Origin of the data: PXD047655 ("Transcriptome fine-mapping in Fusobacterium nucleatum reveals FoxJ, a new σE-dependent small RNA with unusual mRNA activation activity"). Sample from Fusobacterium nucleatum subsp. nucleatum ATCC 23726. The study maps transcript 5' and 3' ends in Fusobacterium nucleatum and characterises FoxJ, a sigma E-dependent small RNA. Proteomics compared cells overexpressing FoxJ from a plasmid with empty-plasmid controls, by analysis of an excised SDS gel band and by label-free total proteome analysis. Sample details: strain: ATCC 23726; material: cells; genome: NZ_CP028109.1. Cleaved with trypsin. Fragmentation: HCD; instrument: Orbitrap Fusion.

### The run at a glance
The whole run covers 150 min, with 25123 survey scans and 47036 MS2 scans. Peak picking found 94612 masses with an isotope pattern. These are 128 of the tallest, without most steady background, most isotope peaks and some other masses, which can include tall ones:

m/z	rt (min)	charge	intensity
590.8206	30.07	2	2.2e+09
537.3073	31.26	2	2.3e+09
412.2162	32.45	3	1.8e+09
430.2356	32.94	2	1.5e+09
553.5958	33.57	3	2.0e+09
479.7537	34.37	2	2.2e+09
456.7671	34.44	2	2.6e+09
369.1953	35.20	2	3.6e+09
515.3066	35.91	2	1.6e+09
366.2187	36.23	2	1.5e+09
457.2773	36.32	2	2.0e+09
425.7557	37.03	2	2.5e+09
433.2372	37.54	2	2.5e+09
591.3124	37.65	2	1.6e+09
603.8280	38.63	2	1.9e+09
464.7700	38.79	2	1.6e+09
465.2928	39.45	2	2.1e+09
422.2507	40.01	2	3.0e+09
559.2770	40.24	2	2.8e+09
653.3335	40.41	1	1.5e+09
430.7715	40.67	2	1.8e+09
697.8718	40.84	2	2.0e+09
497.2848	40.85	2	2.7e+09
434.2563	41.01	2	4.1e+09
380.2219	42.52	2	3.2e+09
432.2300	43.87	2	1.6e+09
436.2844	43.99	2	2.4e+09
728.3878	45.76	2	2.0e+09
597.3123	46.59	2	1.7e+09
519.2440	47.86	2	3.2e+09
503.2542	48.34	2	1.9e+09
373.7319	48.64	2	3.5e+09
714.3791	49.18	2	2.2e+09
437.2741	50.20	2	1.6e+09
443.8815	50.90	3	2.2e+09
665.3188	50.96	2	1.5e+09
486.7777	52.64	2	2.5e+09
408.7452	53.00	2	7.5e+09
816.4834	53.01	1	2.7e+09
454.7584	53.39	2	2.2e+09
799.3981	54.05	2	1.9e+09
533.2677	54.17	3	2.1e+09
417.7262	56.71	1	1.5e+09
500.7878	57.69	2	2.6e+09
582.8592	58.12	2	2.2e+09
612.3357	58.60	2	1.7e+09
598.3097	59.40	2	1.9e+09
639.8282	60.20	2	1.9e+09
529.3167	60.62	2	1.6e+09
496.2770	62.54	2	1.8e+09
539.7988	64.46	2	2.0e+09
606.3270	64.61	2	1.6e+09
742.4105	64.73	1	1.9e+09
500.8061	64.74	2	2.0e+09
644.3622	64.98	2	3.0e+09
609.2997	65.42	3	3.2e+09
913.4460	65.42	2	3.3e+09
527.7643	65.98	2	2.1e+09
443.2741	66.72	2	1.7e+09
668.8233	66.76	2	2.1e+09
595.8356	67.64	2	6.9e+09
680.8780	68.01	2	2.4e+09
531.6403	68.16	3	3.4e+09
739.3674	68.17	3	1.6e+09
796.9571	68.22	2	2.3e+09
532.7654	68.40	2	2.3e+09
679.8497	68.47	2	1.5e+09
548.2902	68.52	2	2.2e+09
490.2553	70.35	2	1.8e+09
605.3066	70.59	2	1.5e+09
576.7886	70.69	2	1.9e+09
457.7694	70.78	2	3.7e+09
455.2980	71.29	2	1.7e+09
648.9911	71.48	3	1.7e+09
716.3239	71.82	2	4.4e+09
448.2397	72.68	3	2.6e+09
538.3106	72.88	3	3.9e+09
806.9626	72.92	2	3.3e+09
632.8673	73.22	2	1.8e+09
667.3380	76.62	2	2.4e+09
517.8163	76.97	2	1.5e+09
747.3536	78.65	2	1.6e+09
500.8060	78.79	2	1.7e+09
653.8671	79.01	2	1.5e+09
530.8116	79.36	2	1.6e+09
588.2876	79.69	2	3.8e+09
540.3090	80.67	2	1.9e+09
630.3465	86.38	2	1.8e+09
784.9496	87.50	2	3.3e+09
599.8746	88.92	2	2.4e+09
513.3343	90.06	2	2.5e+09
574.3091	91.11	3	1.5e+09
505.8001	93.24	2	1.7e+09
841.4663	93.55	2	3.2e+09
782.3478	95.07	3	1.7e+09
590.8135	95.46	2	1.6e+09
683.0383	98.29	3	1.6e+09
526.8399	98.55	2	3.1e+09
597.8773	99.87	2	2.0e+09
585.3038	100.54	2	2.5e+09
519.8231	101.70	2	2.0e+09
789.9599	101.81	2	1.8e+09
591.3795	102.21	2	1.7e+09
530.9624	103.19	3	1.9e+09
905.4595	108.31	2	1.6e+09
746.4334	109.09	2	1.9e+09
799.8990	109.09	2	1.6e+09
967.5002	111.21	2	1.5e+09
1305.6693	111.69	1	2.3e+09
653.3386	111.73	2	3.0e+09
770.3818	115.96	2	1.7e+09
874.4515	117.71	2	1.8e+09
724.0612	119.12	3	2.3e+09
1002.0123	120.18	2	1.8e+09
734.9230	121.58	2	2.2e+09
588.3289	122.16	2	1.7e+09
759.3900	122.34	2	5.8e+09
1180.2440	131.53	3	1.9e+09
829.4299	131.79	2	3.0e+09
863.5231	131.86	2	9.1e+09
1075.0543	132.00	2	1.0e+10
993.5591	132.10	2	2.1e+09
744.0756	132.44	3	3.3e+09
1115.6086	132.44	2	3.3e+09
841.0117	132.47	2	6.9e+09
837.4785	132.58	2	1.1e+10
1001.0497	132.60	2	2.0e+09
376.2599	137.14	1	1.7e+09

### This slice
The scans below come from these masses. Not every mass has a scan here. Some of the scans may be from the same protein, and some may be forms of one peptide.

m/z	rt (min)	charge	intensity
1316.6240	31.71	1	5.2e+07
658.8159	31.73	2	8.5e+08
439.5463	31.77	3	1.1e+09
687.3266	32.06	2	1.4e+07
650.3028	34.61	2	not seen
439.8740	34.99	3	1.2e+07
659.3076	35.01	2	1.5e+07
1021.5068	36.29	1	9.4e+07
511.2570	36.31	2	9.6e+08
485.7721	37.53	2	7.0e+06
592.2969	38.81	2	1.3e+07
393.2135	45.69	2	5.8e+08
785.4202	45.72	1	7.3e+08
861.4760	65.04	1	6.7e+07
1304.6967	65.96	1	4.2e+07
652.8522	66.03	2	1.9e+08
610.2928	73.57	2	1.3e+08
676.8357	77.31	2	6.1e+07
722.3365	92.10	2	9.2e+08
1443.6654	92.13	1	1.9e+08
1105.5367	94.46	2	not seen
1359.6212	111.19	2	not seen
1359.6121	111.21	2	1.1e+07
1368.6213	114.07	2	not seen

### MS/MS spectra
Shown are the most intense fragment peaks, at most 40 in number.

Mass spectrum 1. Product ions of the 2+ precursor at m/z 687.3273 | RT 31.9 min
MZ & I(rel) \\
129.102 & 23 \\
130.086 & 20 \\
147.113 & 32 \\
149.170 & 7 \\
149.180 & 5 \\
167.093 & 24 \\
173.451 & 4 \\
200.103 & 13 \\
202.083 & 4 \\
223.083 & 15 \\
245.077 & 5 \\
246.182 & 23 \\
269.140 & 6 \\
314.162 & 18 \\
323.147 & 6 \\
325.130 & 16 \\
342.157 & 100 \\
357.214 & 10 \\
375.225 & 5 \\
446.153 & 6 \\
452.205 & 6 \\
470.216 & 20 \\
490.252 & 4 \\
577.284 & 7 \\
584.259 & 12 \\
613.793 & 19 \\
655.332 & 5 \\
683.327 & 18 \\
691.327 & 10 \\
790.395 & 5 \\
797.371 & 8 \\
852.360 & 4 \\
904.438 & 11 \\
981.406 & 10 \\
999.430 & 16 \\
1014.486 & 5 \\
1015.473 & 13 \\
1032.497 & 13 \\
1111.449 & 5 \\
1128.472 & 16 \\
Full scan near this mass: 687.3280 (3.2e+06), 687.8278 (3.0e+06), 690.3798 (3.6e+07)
Likeliest peptide: FH[+57.0215]QNVNSDEVK, likely, 75%; or something else, long shot, 25%
Fragment matches: {"b2": 342.157, "y1": 147.113, "y2": 246.182, "y1-H2O": 129.102, "b3": 470.216, "y1-NH3": 130.086, "y10^2": 613.793, "b5": 683.327, "a2": 314.162, "b9": 1128.472, "b8": 999.430, "y9-NH3": 1015.473, "y9": 1032.497, "b4": 584.259, "y8": 904.438, "y3-H2O": 357.214, "y6": 691.327, "b6": 797.371, "y5": 577.284, "internal NSDE": 446.153, "internal H[+57.0215]Q": 323.147, "b3-H2O": 452.205, "y9-H2O": 1014.486, "a5": 655.332, "y3": 375.225, "b9-NH3": 1111.449, "internal DE": 245.077, "y7": 790.395, "y4": 490.252, "internal NS": 202.083}

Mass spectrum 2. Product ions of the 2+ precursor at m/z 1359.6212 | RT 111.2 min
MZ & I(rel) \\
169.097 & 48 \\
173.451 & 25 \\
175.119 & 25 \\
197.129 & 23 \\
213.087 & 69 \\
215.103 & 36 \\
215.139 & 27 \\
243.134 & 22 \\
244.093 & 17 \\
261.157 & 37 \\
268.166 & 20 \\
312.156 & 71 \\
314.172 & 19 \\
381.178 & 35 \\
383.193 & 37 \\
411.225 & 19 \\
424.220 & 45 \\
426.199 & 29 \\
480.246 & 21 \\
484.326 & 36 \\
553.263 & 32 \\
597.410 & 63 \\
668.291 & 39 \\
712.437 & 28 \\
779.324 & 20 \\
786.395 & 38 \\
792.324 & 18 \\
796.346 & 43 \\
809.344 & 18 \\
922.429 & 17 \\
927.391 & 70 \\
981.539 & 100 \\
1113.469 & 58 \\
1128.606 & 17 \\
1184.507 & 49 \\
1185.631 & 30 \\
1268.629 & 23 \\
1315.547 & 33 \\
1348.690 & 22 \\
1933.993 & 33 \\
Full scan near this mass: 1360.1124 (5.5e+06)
Likeliest peptide: VDVPAPDVN[-17.0265]TNGQIMAWMQDEYNK, long shot, 35%; or VDVPAPDVNTN[-17.0265]GQIMAWMQDEYNK, long shot, 30%; or VDVPAPDVNTNGQ[-17.0265]IMAWMQDEYNK, long shot, 5%; or something else, long shot, 30%
Same sequence; the site is what is uncertain.
Fragment matches, assuming the first: {"internal DVP": 312.156, "y7": 927.391, "y8": 1113.469, "y9": 1184.507, "y3": 424.220, "y6": 796.346, "y5": 668.291, "y2": 261.157, "internal DVPA": 383.193, "b2": 215.103, "internal PAPD": 381.178, "y10": 1315.547, "y4": 553.263, "internal PAPDV": 480.246, "y6-NH3": 779.324, "internal VPA": 268.166, "b3": 314.172, "b4": 411.225}

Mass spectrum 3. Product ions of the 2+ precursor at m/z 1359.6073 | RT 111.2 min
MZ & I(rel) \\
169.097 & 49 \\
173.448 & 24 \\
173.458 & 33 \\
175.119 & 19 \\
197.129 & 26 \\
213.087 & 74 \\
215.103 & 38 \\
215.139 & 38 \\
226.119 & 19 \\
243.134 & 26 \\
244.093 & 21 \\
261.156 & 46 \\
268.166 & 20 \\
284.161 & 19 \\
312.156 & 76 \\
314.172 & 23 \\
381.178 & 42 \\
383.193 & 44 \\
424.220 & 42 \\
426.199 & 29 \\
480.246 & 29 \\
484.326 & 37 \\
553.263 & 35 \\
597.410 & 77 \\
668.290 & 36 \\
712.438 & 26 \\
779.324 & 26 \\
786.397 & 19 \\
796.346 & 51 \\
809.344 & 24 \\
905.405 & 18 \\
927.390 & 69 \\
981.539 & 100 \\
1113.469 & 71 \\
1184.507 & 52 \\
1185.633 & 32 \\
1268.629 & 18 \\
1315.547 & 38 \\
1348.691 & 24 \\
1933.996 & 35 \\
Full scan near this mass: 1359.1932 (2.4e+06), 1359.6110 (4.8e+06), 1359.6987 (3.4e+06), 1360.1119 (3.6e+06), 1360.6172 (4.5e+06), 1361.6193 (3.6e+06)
Likeliest peptide: VDVPAPDVN[-17.0265]TNGQIMAWMQDEYNK, long shot, 20%; or VDVPAPDVNTN[-17.0265]GQIMAWMQDEYNK, long shot, 15%; or something else, likely, 65%
Same sequence; the site is what is uncertain.
Fragment matches, assuming the first: {"internal DVP": 312.156, "y8": 1113.469, "y7": 927.390, "y9": 1184.507, "y6": 796.346, "y2": 261.156, "internal DVPA": 383.193, "internal PAPD": 381.178, "y3": 424.220, "y10": 1315.547, "b2": 215.103, "y5": 668.290, "y4": 553.263, "internal PAPDV": 480.246, "y6-NH3": 779.324, "b3": 314.172, "internal VPA": 268.166}

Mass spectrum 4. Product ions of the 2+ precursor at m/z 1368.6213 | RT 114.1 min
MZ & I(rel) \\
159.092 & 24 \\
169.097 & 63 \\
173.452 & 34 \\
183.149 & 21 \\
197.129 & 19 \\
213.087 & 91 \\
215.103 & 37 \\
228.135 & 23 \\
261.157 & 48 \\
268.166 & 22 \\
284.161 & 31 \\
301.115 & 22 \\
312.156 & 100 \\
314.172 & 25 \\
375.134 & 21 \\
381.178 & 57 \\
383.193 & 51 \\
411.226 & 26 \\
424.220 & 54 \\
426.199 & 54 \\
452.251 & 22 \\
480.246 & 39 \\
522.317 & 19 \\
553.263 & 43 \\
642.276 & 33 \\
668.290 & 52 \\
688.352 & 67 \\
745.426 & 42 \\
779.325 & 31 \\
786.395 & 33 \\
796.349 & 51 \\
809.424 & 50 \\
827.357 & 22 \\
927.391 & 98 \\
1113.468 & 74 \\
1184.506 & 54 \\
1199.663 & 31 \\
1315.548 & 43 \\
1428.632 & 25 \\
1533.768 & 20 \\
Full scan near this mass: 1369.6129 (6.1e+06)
Likeliest peptide: VDVPAPDVNTN[+0.9840]GQIMAWMQDEYNK, likely, 70%; or VDVPAPDVN[+0.9840]TNGQIMAWMQDEYNK, long shot, 25%
Same sequence; the site is what is uncertain.
Fragment matches, assuming the first: {"internal DVP": 312.156, "y7": 927.391, "internal PD": 213.087, "y8": 1113.468, "internal PA": 169.097, "internal PAPD": 381.178, "y3": 424.220, "internal PDVN": 426.199, "y9": 1184.506, "y5": 668.290, "y6": 796.349, "internal DVPA": 383.193, "y2": 261.157, "y10": 1315.548, "y4": 553.263, "internal PAPDV": 480.246, "b2": 215.103, "internal PDVNTN[+0.9840]": 642.276, "y6-NH3": 779.325, "b4": 411.226, "b3": 314.172, "y11": 1428.632, "imm. W": 159.092, "internal VPA": 268.166, "internal N[+0.9840]GQ": 301.115, "internal MQD": 375.134, "internal VP": 197.129}

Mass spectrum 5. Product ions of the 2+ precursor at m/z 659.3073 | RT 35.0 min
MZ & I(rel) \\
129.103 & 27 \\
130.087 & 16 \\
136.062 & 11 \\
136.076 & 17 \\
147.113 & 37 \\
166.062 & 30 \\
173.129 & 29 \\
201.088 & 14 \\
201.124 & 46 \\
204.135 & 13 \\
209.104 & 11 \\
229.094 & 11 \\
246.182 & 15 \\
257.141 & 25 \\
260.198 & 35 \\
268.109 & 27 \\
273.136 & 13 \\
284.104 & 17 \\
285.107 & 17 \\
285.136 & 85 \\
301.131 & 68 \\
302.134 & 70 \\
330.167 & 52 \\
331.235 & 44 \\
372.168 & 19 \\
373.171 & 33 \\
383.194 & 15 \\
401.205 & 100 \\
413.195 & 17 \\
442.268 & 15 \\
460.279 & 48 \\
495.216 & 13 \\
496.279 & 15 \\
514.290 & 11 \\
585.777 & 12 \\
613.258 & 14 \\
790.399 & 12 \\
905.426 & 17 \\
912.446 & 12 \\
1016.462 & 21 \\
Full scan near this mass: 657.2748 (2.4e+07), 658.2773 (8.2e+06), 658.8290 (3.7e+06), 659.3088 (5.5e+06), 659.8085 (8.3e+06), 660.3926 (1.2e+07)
Likeliest peptide: FHQN[+0.9840]VNSDEVK, very likely, 95%
Fragment matches: {"b2": 285.136, "y1": 147.113, "y1-H2O": 129.103, "a2": 257.141, "y9-NH3": 1016.462, "y8": 905.426, "b3": 413.195, "y1-NH3": 130.087, "y2": 246.182, "y7": 790.399, "y10^2": 585.777}

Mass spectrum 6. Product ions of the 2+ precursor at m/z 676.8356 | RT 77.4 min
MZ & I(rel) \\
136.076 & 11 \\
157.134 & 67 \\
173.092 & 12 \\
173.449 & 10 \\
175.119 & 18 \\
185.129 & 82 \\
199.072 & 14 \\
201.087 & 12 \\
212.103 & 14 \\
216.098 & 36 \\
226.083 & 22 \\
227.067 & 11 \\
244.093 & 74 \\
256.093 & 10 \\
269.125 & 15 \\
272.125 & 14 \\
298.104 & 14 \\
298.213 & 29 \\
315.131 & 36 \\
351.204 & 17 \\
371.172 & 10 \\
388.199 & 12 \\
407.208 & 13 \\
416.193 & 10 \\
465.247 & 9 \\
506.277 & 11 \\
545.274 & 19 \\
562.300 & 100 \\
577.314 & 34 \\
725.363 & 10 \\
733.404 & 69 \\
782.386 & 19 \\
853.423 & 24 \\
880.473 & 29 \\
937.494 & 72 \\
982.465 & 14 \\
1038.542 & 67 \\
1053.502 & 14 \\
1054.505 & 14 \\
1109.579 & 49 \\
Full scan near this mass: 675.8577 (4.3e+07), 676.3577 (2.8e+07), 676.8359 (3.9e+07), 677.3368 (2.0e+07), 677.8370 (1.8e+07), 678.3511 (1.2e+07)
Likeliest peptide: NEATGFGVAVTMR, near certain, 99%
Fragment matches: {"b2": 244.093, "y9": 937.494, "y7": 733.404, "y10": 1038.542, "y11": 1109.579, "b3": 315.131, "a2": 216.098, "y5": 577.314, "y8": 880.473, "b2-H2O": 226.083, "y1": 175.119, "b3-NH3": 298.104, "y3": 407.208, "internal EA": 201.087, "internal AT": 173.092, "b2-NH3": 227.067, "y4": 506.277}
Further peaks fit a co-eluting peptide: ALLAEAGYPNGFK [z=2] - b2 185.129, b3 298.213, y3 351.204, y4 465.247, y5 562.300, y6 725.363, y7 782.386, y8 853.423, y9 982.465, y10 1053.502

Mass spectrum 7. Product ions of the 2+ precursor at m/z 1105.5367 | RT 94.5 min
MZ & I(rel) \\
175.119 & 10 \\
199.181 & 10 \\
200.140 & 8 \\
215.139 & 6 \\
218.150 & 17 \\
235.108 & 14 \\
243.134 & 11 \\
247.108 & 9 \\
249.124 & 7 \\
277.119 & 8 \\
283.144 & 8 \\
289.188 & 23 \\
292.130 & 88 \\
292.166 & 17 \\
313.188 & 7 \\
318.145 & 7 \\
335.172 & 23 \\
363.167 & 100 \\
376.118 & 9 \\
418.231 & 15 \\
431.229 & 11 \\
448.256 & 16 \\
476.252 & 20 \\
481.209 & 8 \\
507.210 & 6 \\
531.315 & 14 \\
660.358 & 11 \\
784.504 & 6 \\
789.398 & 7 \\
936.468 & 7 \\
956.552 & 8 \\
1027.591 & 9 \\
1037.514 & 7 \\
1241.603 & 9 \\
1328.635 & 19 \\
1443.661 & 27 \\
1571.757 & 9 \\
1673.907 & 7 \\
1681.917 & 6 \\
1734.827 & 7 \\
Likeliest peptide: GAYAIYKDSGFTFEELEAAK, near certain, 99%
Fragment matches: {"b4": 363.167, "b3": 292.130, "y13": 1443.661, "y3": 289.188, "a4": 335.172, "b5": 476.252, "y12": 1328.635, "internal YK": 292.166, "y2": 218.150, "a5": 448.256, "y4": 418.231, "y5": 531.315, "internal AY": 235.108, "internal EL": 243.134, "y6": 660.358, "y14": 1571.757, "y11": 1241.603, "y2-H2O": 200.140, "internal FE": 277.119, "y9": 1037.514, "internal FT": 249.124, "y8": 936.468, "y7": 789.398, "y15": 1734.827, "internal TFEE": 507.210, "internal EL-CO": 215.139}

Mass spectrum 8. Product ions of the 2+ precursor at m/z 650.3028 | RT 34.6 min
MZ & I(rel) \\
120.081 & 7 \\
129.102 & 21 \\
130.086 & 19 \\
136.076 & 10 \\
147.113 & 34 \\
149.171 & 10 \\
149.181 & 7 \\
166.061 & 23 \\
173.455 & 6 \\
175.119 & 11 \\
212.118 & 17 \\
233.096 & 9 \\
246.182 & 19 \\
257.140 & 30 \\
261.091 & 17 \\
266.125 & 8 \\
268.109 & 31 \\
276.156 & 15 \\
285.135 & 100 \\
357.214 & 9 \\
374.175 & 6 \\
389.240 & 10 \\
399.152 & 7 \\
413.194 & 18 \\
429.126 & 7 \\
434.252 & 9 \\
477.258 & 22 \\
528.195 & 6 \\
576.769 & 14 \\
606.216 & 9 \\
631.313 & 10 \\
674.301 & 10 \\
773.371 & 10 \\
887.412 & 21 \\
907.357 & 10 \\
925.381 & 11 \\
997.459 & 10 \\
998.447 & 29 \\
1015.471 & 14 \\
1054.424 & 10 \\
Relative to scan 5, this peptide measures about 18.01 Da lighter. Shared peaks include that scan's b2, b3, y1 and y2. Shifted by that mass, divided by the ion's charge: that scan's y8 to 887.412, y10^2 to 576.769.
Likeliest peptide: FHQNVN[-17.0265]SDEVK, likely, 70%; or something else, long shot, 30%
Fragment matches: {"b2": 285.135, "y1": 147.113, "a2": 257.140, "y9-NH3": 998.447, "y8": 887.412, "y1-H2O": 129.102, "y1-NH3": 130.086, "y2": 246.182, "b3": 413.194, "y9": 1015.471, "y10^2": 576.769, "b8": 925.381, "y7": 773.371, "y9-H2O": 997.459, "b9": 1054.424, "y6": 674.301, "y3-H2O": 357.214, "internal HQ": 266.125, "internal N[-17.0265]SDE": 429.126, "imm. F": 120.081, "internal VN[-17.0265]SD": 399.152}

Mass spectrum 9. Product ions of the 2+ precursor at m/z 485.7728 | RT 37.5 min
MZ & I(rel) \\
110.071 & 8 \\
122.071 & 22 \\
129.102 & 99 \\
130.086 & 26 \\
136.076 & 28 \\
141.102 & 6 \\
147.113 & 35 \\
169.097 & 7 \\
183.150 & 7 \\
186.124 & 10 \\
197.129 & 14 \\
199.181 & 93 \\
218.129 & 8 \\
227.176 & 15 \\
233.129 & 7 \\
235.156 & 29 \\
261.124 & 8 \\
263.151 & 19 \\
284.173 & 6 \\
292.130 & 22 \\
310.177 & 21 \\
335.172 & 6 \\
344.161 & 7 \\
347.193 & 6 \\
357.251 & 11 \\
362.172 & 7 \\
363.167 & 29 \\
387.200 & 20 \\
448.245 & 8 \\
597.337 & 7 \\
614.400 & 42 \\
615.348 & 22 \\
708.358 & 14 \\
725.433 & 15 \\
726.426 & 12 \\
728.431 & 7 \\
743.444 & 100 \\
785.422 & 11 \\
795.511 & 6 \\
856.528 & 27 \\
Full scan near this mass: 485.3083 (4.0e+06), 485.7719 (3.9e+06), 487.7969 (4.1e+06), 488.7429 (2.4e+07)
Likeliest peptide: GKGAYAIYK, very likely, 90%
Fragment matches: {"y1-H2O": 129.102, "y1": 147.113, "imm. Y": 136.076, "y1-NH3": 130.086, "y2": 310.177, "y7": 785.422, "b2": 186.124, "b2-NH3": 169.097}
Further peaks fit a co-eluting peptide: LIETRPIK [z=2] - b2 227.176, y3 357.251, y5 614.400, y6 743.444, y7 856.528

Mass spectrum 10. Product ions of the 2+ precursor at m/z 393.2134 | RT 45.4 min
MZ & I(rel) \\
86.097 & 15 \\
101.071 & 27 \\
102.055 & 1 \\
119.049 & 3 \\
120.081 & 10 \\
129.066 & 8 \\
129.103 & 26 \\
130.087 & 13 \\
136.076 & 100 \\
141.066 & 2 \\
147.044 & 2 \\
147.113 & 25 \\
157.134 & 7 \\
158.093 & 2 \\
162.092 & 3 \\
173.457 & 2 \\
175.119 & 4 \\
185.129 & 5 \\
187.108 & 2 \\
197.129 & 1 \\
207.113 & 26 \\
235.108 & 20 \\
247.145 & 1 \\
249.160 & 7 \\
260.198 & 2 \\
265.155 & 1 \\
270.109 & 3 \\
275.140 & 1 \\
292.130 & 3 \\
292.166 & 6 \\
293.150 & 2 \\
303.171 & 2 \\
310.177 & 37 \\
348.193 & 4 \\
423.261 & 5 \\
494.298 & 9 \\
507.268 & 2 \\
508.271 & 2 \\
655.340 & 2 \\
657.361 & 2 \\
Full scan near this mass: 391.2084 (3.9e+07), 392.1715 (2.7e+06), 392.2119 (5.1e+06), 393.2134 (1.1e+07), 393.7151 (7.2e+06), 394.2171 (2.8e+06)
Relative to scan 7, this peptide measures about 1424.65 Da lighter. Shared peaks include scan 7's b3. Shifted by that mass: scan 7's y14 to 147.113 (y1 here), y15 to 310.177 (y2 here).
Likeliest peptide: GAYAIYK, near certain, 99%
Fragment matches: {"imm. Y": 136.076, "y2": 310.177, "a2": 101.071, "internal AY-CO": 207.113, "y1-H2O": 129.103, "y1": 147.113, "internal AY": 235.108, "imm. L/I": 86.097, "y1-NH3": 130.087, "y4": 494.298, "b2": 129.066, "internal AI-CO": 157.134, "y2-H2O": 292.166, "y3": 423.261, "internal AI": 185.129, "internal YAI": 348.193, "b3": 292.130, "y2-NH3": 293.150, "y5": 657.361}

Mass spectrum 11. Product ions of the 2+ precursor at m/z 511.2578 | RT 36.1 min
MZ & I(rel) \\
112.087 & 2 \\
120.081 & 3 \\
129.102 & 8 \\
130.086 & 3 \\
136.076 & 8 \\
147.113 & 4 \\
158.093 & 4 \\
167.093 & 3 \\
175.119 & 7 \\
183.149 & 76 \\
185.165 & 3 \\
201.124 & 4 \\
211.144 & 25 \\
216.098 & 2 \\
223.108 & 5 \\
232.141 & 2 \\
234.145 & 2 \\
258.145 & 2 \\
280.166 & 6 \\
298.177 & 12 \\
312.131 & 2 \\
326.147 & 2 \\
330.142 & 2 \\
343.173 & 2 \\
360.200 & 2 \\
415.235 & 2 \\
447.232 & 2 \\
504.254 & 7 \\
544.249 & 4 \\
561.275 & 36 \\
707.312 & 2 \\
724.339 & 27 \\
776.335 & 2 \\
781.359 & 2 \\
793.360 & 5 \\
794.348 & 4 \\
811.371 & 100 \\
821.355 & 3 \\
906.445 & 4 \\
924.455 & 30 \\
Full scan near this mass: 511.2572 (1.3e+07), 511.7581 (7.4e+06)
Likeliest peptide: PLSYGGSQGR, near certain, 99%
Fragment matches: {"y8": 811.371, "a2": 183.149, "y6": 561.275, "y9": 924.455, "y7": 724.339, "b2": 211.144, "b3": 298.177, "imm. Y": 136.076, "y5": 504.254, "y1": 175.119, "b3-H2O": 280.166, "y8-H2O": 793.360, "y6-NH3": 544.249, "y8-NH3": 794.348, "y1-NH3": 158.093, "internal LS": 201.124, "y9-H2O": 906.445, "y3-NH3": 343.173, "y2": 232.141, "y4": 447.232, "y7-NH3": 707.312, "y3": 360.200, "internal SQ": 216.098, "internal GGSQ": 330.142, "imm. R-NH3": 112.087}

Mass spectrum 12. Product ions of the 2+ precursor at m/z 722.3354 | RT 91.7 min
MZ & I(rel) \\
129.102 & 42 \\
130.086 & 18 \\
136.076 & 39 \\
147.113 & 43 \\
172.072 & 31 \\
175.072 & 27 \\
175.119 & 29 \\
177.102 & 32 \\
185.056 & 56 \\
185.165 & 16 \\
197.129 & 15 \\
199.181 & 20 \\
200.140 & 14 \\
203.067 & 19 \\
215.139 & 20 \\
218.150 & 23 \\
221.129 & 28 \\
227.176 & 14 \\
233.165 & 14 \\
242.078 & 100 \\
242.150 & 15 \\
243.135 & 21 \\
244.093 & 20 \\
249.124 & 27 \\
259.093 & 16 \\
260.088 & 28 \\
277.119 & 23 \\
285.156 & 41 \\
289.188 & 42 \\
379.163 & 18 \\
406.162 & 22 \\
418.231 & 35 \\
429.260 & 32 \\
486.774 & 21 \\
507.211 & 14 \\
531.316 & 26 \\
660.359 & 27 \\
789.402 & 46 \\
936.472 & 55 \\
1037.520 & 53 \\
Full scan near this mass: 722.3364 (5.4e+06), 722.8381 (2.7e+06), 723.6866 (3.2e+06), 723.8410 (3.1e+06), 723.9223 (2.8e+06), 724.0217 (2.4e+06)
Relative to scan 7, the neutral mass is about 766.40 Da lighter. Shared peaks include scan 7's y2, y3, y4, y5, y6, y7, y8 and y9.
Likeliest peptide: DSGFTFEELEAAK, near certain, 99%
Fragment matches: {"b3-H2O": 242.078, "b2-H2O": 185.056, "y8": 936.472, "y9": 1037.520, "y7": 789.402, "y1": 147.113, "y1-H2O": 129.102, "y3": 289.188, "y4": 418.231, "internal FT-CO": 221.129, "b3": 260.088, "y6": 660.359, "a2": 175.072, "internal FT": 249.124, "y5": 531.316, "y2": 218.150, "internal FE": 277.119, "internal FEE": 406.162, "internal EL": 243.135, "internal EL-CO": 215.139, "b2": 203.067, "y1-NH3": 130.086, "internal EE": 259.093, "y2-H2O": 200.140, "internal TFEE": 507.211}

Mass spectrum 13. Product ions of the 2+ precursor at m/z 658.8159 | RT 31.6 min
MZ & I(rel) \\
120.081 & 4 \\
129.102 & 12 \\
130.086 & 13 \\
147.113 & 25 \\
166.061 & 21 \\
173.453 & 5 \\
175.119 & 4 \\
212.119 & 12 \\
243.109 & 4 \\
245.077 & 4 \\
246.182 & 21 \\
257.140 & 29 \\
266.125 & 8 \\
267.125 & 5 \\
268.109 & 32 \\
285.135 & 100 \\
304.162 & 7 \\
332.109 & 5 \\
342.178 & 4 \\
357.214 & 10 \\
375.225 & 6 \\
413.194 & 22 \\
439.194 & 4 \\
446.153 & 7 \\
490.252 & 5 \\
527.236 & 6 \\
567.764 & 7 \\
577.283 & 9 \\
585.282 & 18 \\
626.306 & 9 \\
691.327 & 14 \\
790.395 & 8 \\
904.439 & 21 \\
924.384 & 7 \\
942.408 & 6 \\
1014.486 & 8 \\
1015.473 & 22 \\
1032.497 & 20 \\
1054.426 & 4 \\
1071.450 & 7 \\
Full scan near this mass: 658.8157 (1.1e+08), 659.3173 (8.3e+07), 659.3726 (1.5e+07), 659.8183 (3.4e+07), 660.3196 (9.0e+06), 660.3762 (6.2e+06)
Relative to scan 5, this peptide measures about 0.98 Da lighter. Recurring here: that scan's b2, b3, y1, y2 and y7. Moved by the same mass, divided by the ion's charge: that scan's y8 to 904.439, y10^2 to 585.282.
Likeliest peptide: FHQNVNSDEVK, near certain, 99%
Fragment matches: {"b2": 285.135, "a2": 257.140, "y1": 147.113, "y9-NH3": 1015.473, "b3": 413.194, "y2": 246.182, "y8": 904.439, "y9": 1032.497, "y10^2": 585.282, "y6": 691.327, "y1-NH3": 130.086, "y1-H2O": 129.102, "y3-H2O": 357.214, "y5": 577.283, "b5": 626.306, "internal HQ": 266.125, "y9-H2O": 1014.486, "y7": 790.395, "b9": 1071.450, "internal NSDE": 446.153, "b4": 527.236, "y3": 375.225, "b8": 942.408, "y4": 490.252, "internal SDE": 332.109, "b2-H2O": 267.125, "b9-NH3": 1054.426, "internal QN": 243.109, "imm. F": 120.081, "internal QNV": 342.178, "internal DE": 245.077}

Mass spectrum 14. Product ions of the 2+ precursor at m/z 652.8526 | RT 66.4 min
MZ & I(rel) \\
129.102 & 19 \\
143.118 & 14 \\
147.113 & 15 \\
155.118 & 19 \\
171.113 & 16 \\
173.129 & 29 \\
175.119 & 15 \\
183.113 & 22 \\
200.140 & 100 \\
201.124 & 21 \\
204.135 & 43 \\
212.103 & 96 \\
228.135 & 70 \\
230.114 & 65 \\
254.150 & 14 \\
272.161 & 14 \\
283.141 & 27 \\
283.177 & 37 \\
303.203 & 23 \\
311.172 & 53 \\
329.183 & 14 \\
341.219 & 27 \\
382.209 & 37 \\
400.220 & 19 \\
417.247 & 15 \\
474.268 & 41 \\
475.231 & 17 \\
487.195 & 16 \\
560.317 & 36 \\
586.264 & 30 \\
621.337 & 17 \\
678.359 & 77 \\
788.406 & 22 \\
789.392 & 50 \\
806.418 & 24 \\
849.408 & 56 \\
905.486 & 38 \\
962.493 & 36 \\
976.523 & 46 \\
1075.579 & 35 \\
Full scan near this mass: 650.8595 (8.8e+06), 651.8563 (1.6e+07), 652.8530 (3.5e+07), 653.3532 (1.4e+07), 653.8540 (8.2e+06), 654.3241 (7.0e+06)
Likeliest peptide: GATVAVQGFGNVGK, near certain, 99%
Fragment matches: {"internal VQ-CO": 200.140, "b3-H2O": 212.103, "y7": 678.359, "internal VQ": 228.135, "b3": 230.114, "b4-H2O": 311.172, "y8-NH3": 789.392, "y10": 976.523, "y2": 204.135, "y5": 474.268, "y9": 905.486, "b5-H2O": 382.209, "internal TV-CO": 173.129, "y8": 806.418, "y3": 303.203, "internal TV-H2O": 183.113, "internal TV": 201.124, "y1-H2O": 129.102, "b5": 400.220, "y6": 621.337, "internal VA": 171.113, "y1": 147.113, "y4": 417.247, "internal ATV-H2O": 254.150, "internal VA-CO": 143.118, "b4": 329.183, "internal ATV": 272.161}

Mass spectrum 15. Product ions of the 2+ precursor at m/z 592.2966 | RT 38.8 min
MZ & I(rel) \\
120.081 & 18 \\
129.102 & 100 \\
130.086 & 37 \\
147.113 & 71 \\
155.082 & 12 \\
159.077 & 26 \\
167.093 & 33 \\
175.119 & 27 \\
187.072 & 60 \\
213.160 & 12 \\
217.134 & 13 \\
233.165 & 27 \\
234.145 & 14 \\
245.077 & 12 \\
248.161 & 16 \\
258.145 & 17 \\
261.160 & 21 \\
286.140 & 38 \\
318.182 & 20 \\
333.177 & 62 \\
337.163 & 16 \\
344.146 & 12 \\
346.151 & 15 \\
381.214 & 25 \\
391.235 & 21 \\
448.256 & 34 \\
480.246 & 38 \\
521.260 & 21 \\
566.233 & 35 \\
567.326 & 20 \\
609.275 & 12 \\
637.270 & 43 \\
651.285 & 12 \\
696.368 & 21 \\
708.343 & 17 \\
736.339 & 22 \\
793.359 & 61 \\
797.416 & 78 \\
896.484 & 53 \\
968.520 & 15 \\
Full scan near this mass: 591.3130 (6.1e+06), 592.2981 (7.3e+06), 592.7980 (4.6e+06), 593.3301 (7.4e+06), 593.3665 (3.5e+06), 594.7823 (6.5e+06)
Likeliest peptide: AAH[+57.0215]NDAVGPFK, likely, 75%; or something else, long shot, 25%
Fragment matches: {"y1-H2O": 129.102, "y1": 147.113, "b8": 793.359, "b6": 637.270, "internal DAV": 286.140, "y1-NH3": 130.086, "b5": 566.233, "y4": 448.256, "b7": 736.339, "y9^2": 521.260, "y3": 391.235, "imm. F": 120.081, "a7": 708.343, "b3": 337.163, "a6": 609.275}

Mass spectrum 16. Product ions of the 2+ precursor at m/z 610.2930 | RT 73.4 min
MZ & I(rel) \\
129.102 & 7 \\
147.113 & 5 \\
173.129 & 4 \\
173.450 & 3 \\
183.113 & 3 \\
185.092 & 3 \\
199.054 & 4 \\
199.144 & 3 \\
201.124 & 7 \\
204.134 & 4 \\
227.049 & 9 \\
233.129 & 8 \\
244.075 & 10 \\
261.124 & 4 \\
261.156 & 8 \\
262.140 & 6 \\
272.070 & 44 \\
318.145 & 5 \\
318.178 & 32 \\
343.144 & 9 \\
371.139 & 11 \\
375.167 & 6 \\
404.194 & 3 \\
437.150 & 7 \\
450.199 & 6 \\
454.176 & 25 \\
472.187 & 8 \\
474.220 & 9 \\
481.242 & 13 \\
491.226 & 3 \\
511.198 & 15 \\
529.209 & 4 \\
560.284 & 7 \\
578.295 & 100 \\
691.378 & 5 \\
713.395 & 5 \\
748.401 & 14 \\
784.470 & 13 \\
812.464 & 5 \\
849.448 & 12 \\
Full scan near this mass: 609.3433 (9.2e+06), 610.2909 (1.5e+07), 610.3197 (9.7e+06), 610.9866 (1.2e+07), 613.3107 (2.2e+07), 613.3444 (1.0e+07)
Likeliest peptide: C[+57.0215]Q[-17.0265]VTGIPYGGGK, likely, 75%; or something else, long shot, 25%
Fragment matches: {"y6": 578.295, "b2": 272.070, "y4": 318.178, "b4-H2O": 454.176, "b5-H2O": 511.198, "y8": 748.401, "y5": 481.242, "y9": 849.448, "b3": 371.139, "a2": 244.075, "a3": 343.144, "b4": 472.187, "y3": 261.156, "internal PY-CO": 233.129, "y1-H2O": 129.102, "internal VT": 201.124, "internal PYGG": 375.167, "y7": 691.378, "internal PYG": 318.145, "y1": 147.113, "b5": 529.209, "internal VT-CO": 173.129, "y2": 204.134, "internal PY": 261.124, "internal VT-H2O": 183.113}

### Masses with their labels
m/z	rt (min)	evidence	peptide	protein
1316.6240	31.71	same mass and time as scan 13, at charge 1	FHQNVNSDEVK	gluD
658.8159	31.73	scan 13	FHQNVNSDEVK	gluD
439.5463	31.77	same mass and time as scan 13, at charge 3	FHQNVNSDEVK	gluD
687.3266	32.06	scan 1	FH[+57.0215]QNVNSDEVK (uncertain)	gluD, if the peptide is right
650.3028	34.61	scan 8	FHQNVN[-17.0265]SDEVK (uncertain)	gluD, if the peptide is right
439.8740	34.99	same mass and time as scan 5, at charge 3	FHQN[+0.9840]VNSDEVK	gluD
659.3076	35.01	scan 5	FHQN[+0.9840]VNSDEVK	gluD
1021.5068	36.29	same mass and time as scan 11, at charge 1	PLSYGGSQGR	gluD
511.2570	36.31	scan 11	PLSYGGSQGR	gluD
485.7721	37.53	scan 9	GKGAYAIYK	gluD
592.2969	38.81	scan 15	AAH[+57.0215]NDAVGPFK (uncertain)	gluD, if the peptide is right
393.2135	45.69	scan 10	GAYAIYK	gluD
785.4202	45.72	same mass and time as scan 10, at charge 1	GAYAIYK	gluD
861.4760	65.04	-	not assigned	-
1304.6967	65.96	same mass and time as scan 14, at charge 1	GATVAVQGFGNVGK	gluD
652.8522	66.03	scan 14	GATVAVQGFGNVGK	gluD
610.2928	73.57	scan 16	C[+57.0215]Q[-17.0265]VTGIPYGGGK (uncertain)	gluD, if the peptide is right
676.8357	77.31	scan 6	NEATGFGVAVTMR	gluD
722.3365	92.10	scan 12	DSGFTFEELEAAK	gluD
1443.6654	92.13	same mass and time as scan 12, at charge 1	DSGFTFEELEAAK	gluD
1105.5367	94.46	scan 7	GAYAIYKDSGFTFEELEAAK	gluD
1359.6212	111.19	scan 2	VDVPAPDVN[-17.0265]TNGQIMAWMQDEYNK (only a guess)	gluD, if the peptide is right
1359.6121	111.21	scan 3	VDVPAPDVN[-17.0265]TNGQIMAWMQDEYNK (only a guess)	gluD, if the peptide is right
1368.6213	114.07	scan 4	VDVPAPDVNTN[+0.9840]GQIMAWMQDEYNK (site uncertain)	gluD

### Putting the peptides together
- Scans 4, 5, 6, 7, 9, 10, 11, 12, 13 and 14: 9 peptides of Glutamate dehydrogenase (gluD, D5RE87). These scans cover residues 76-86, 141-164, 178-200, 212-225 and 247-268 of its 425 residues. Scans 1, 2, 3, 8, 15 and 16 may belong here too.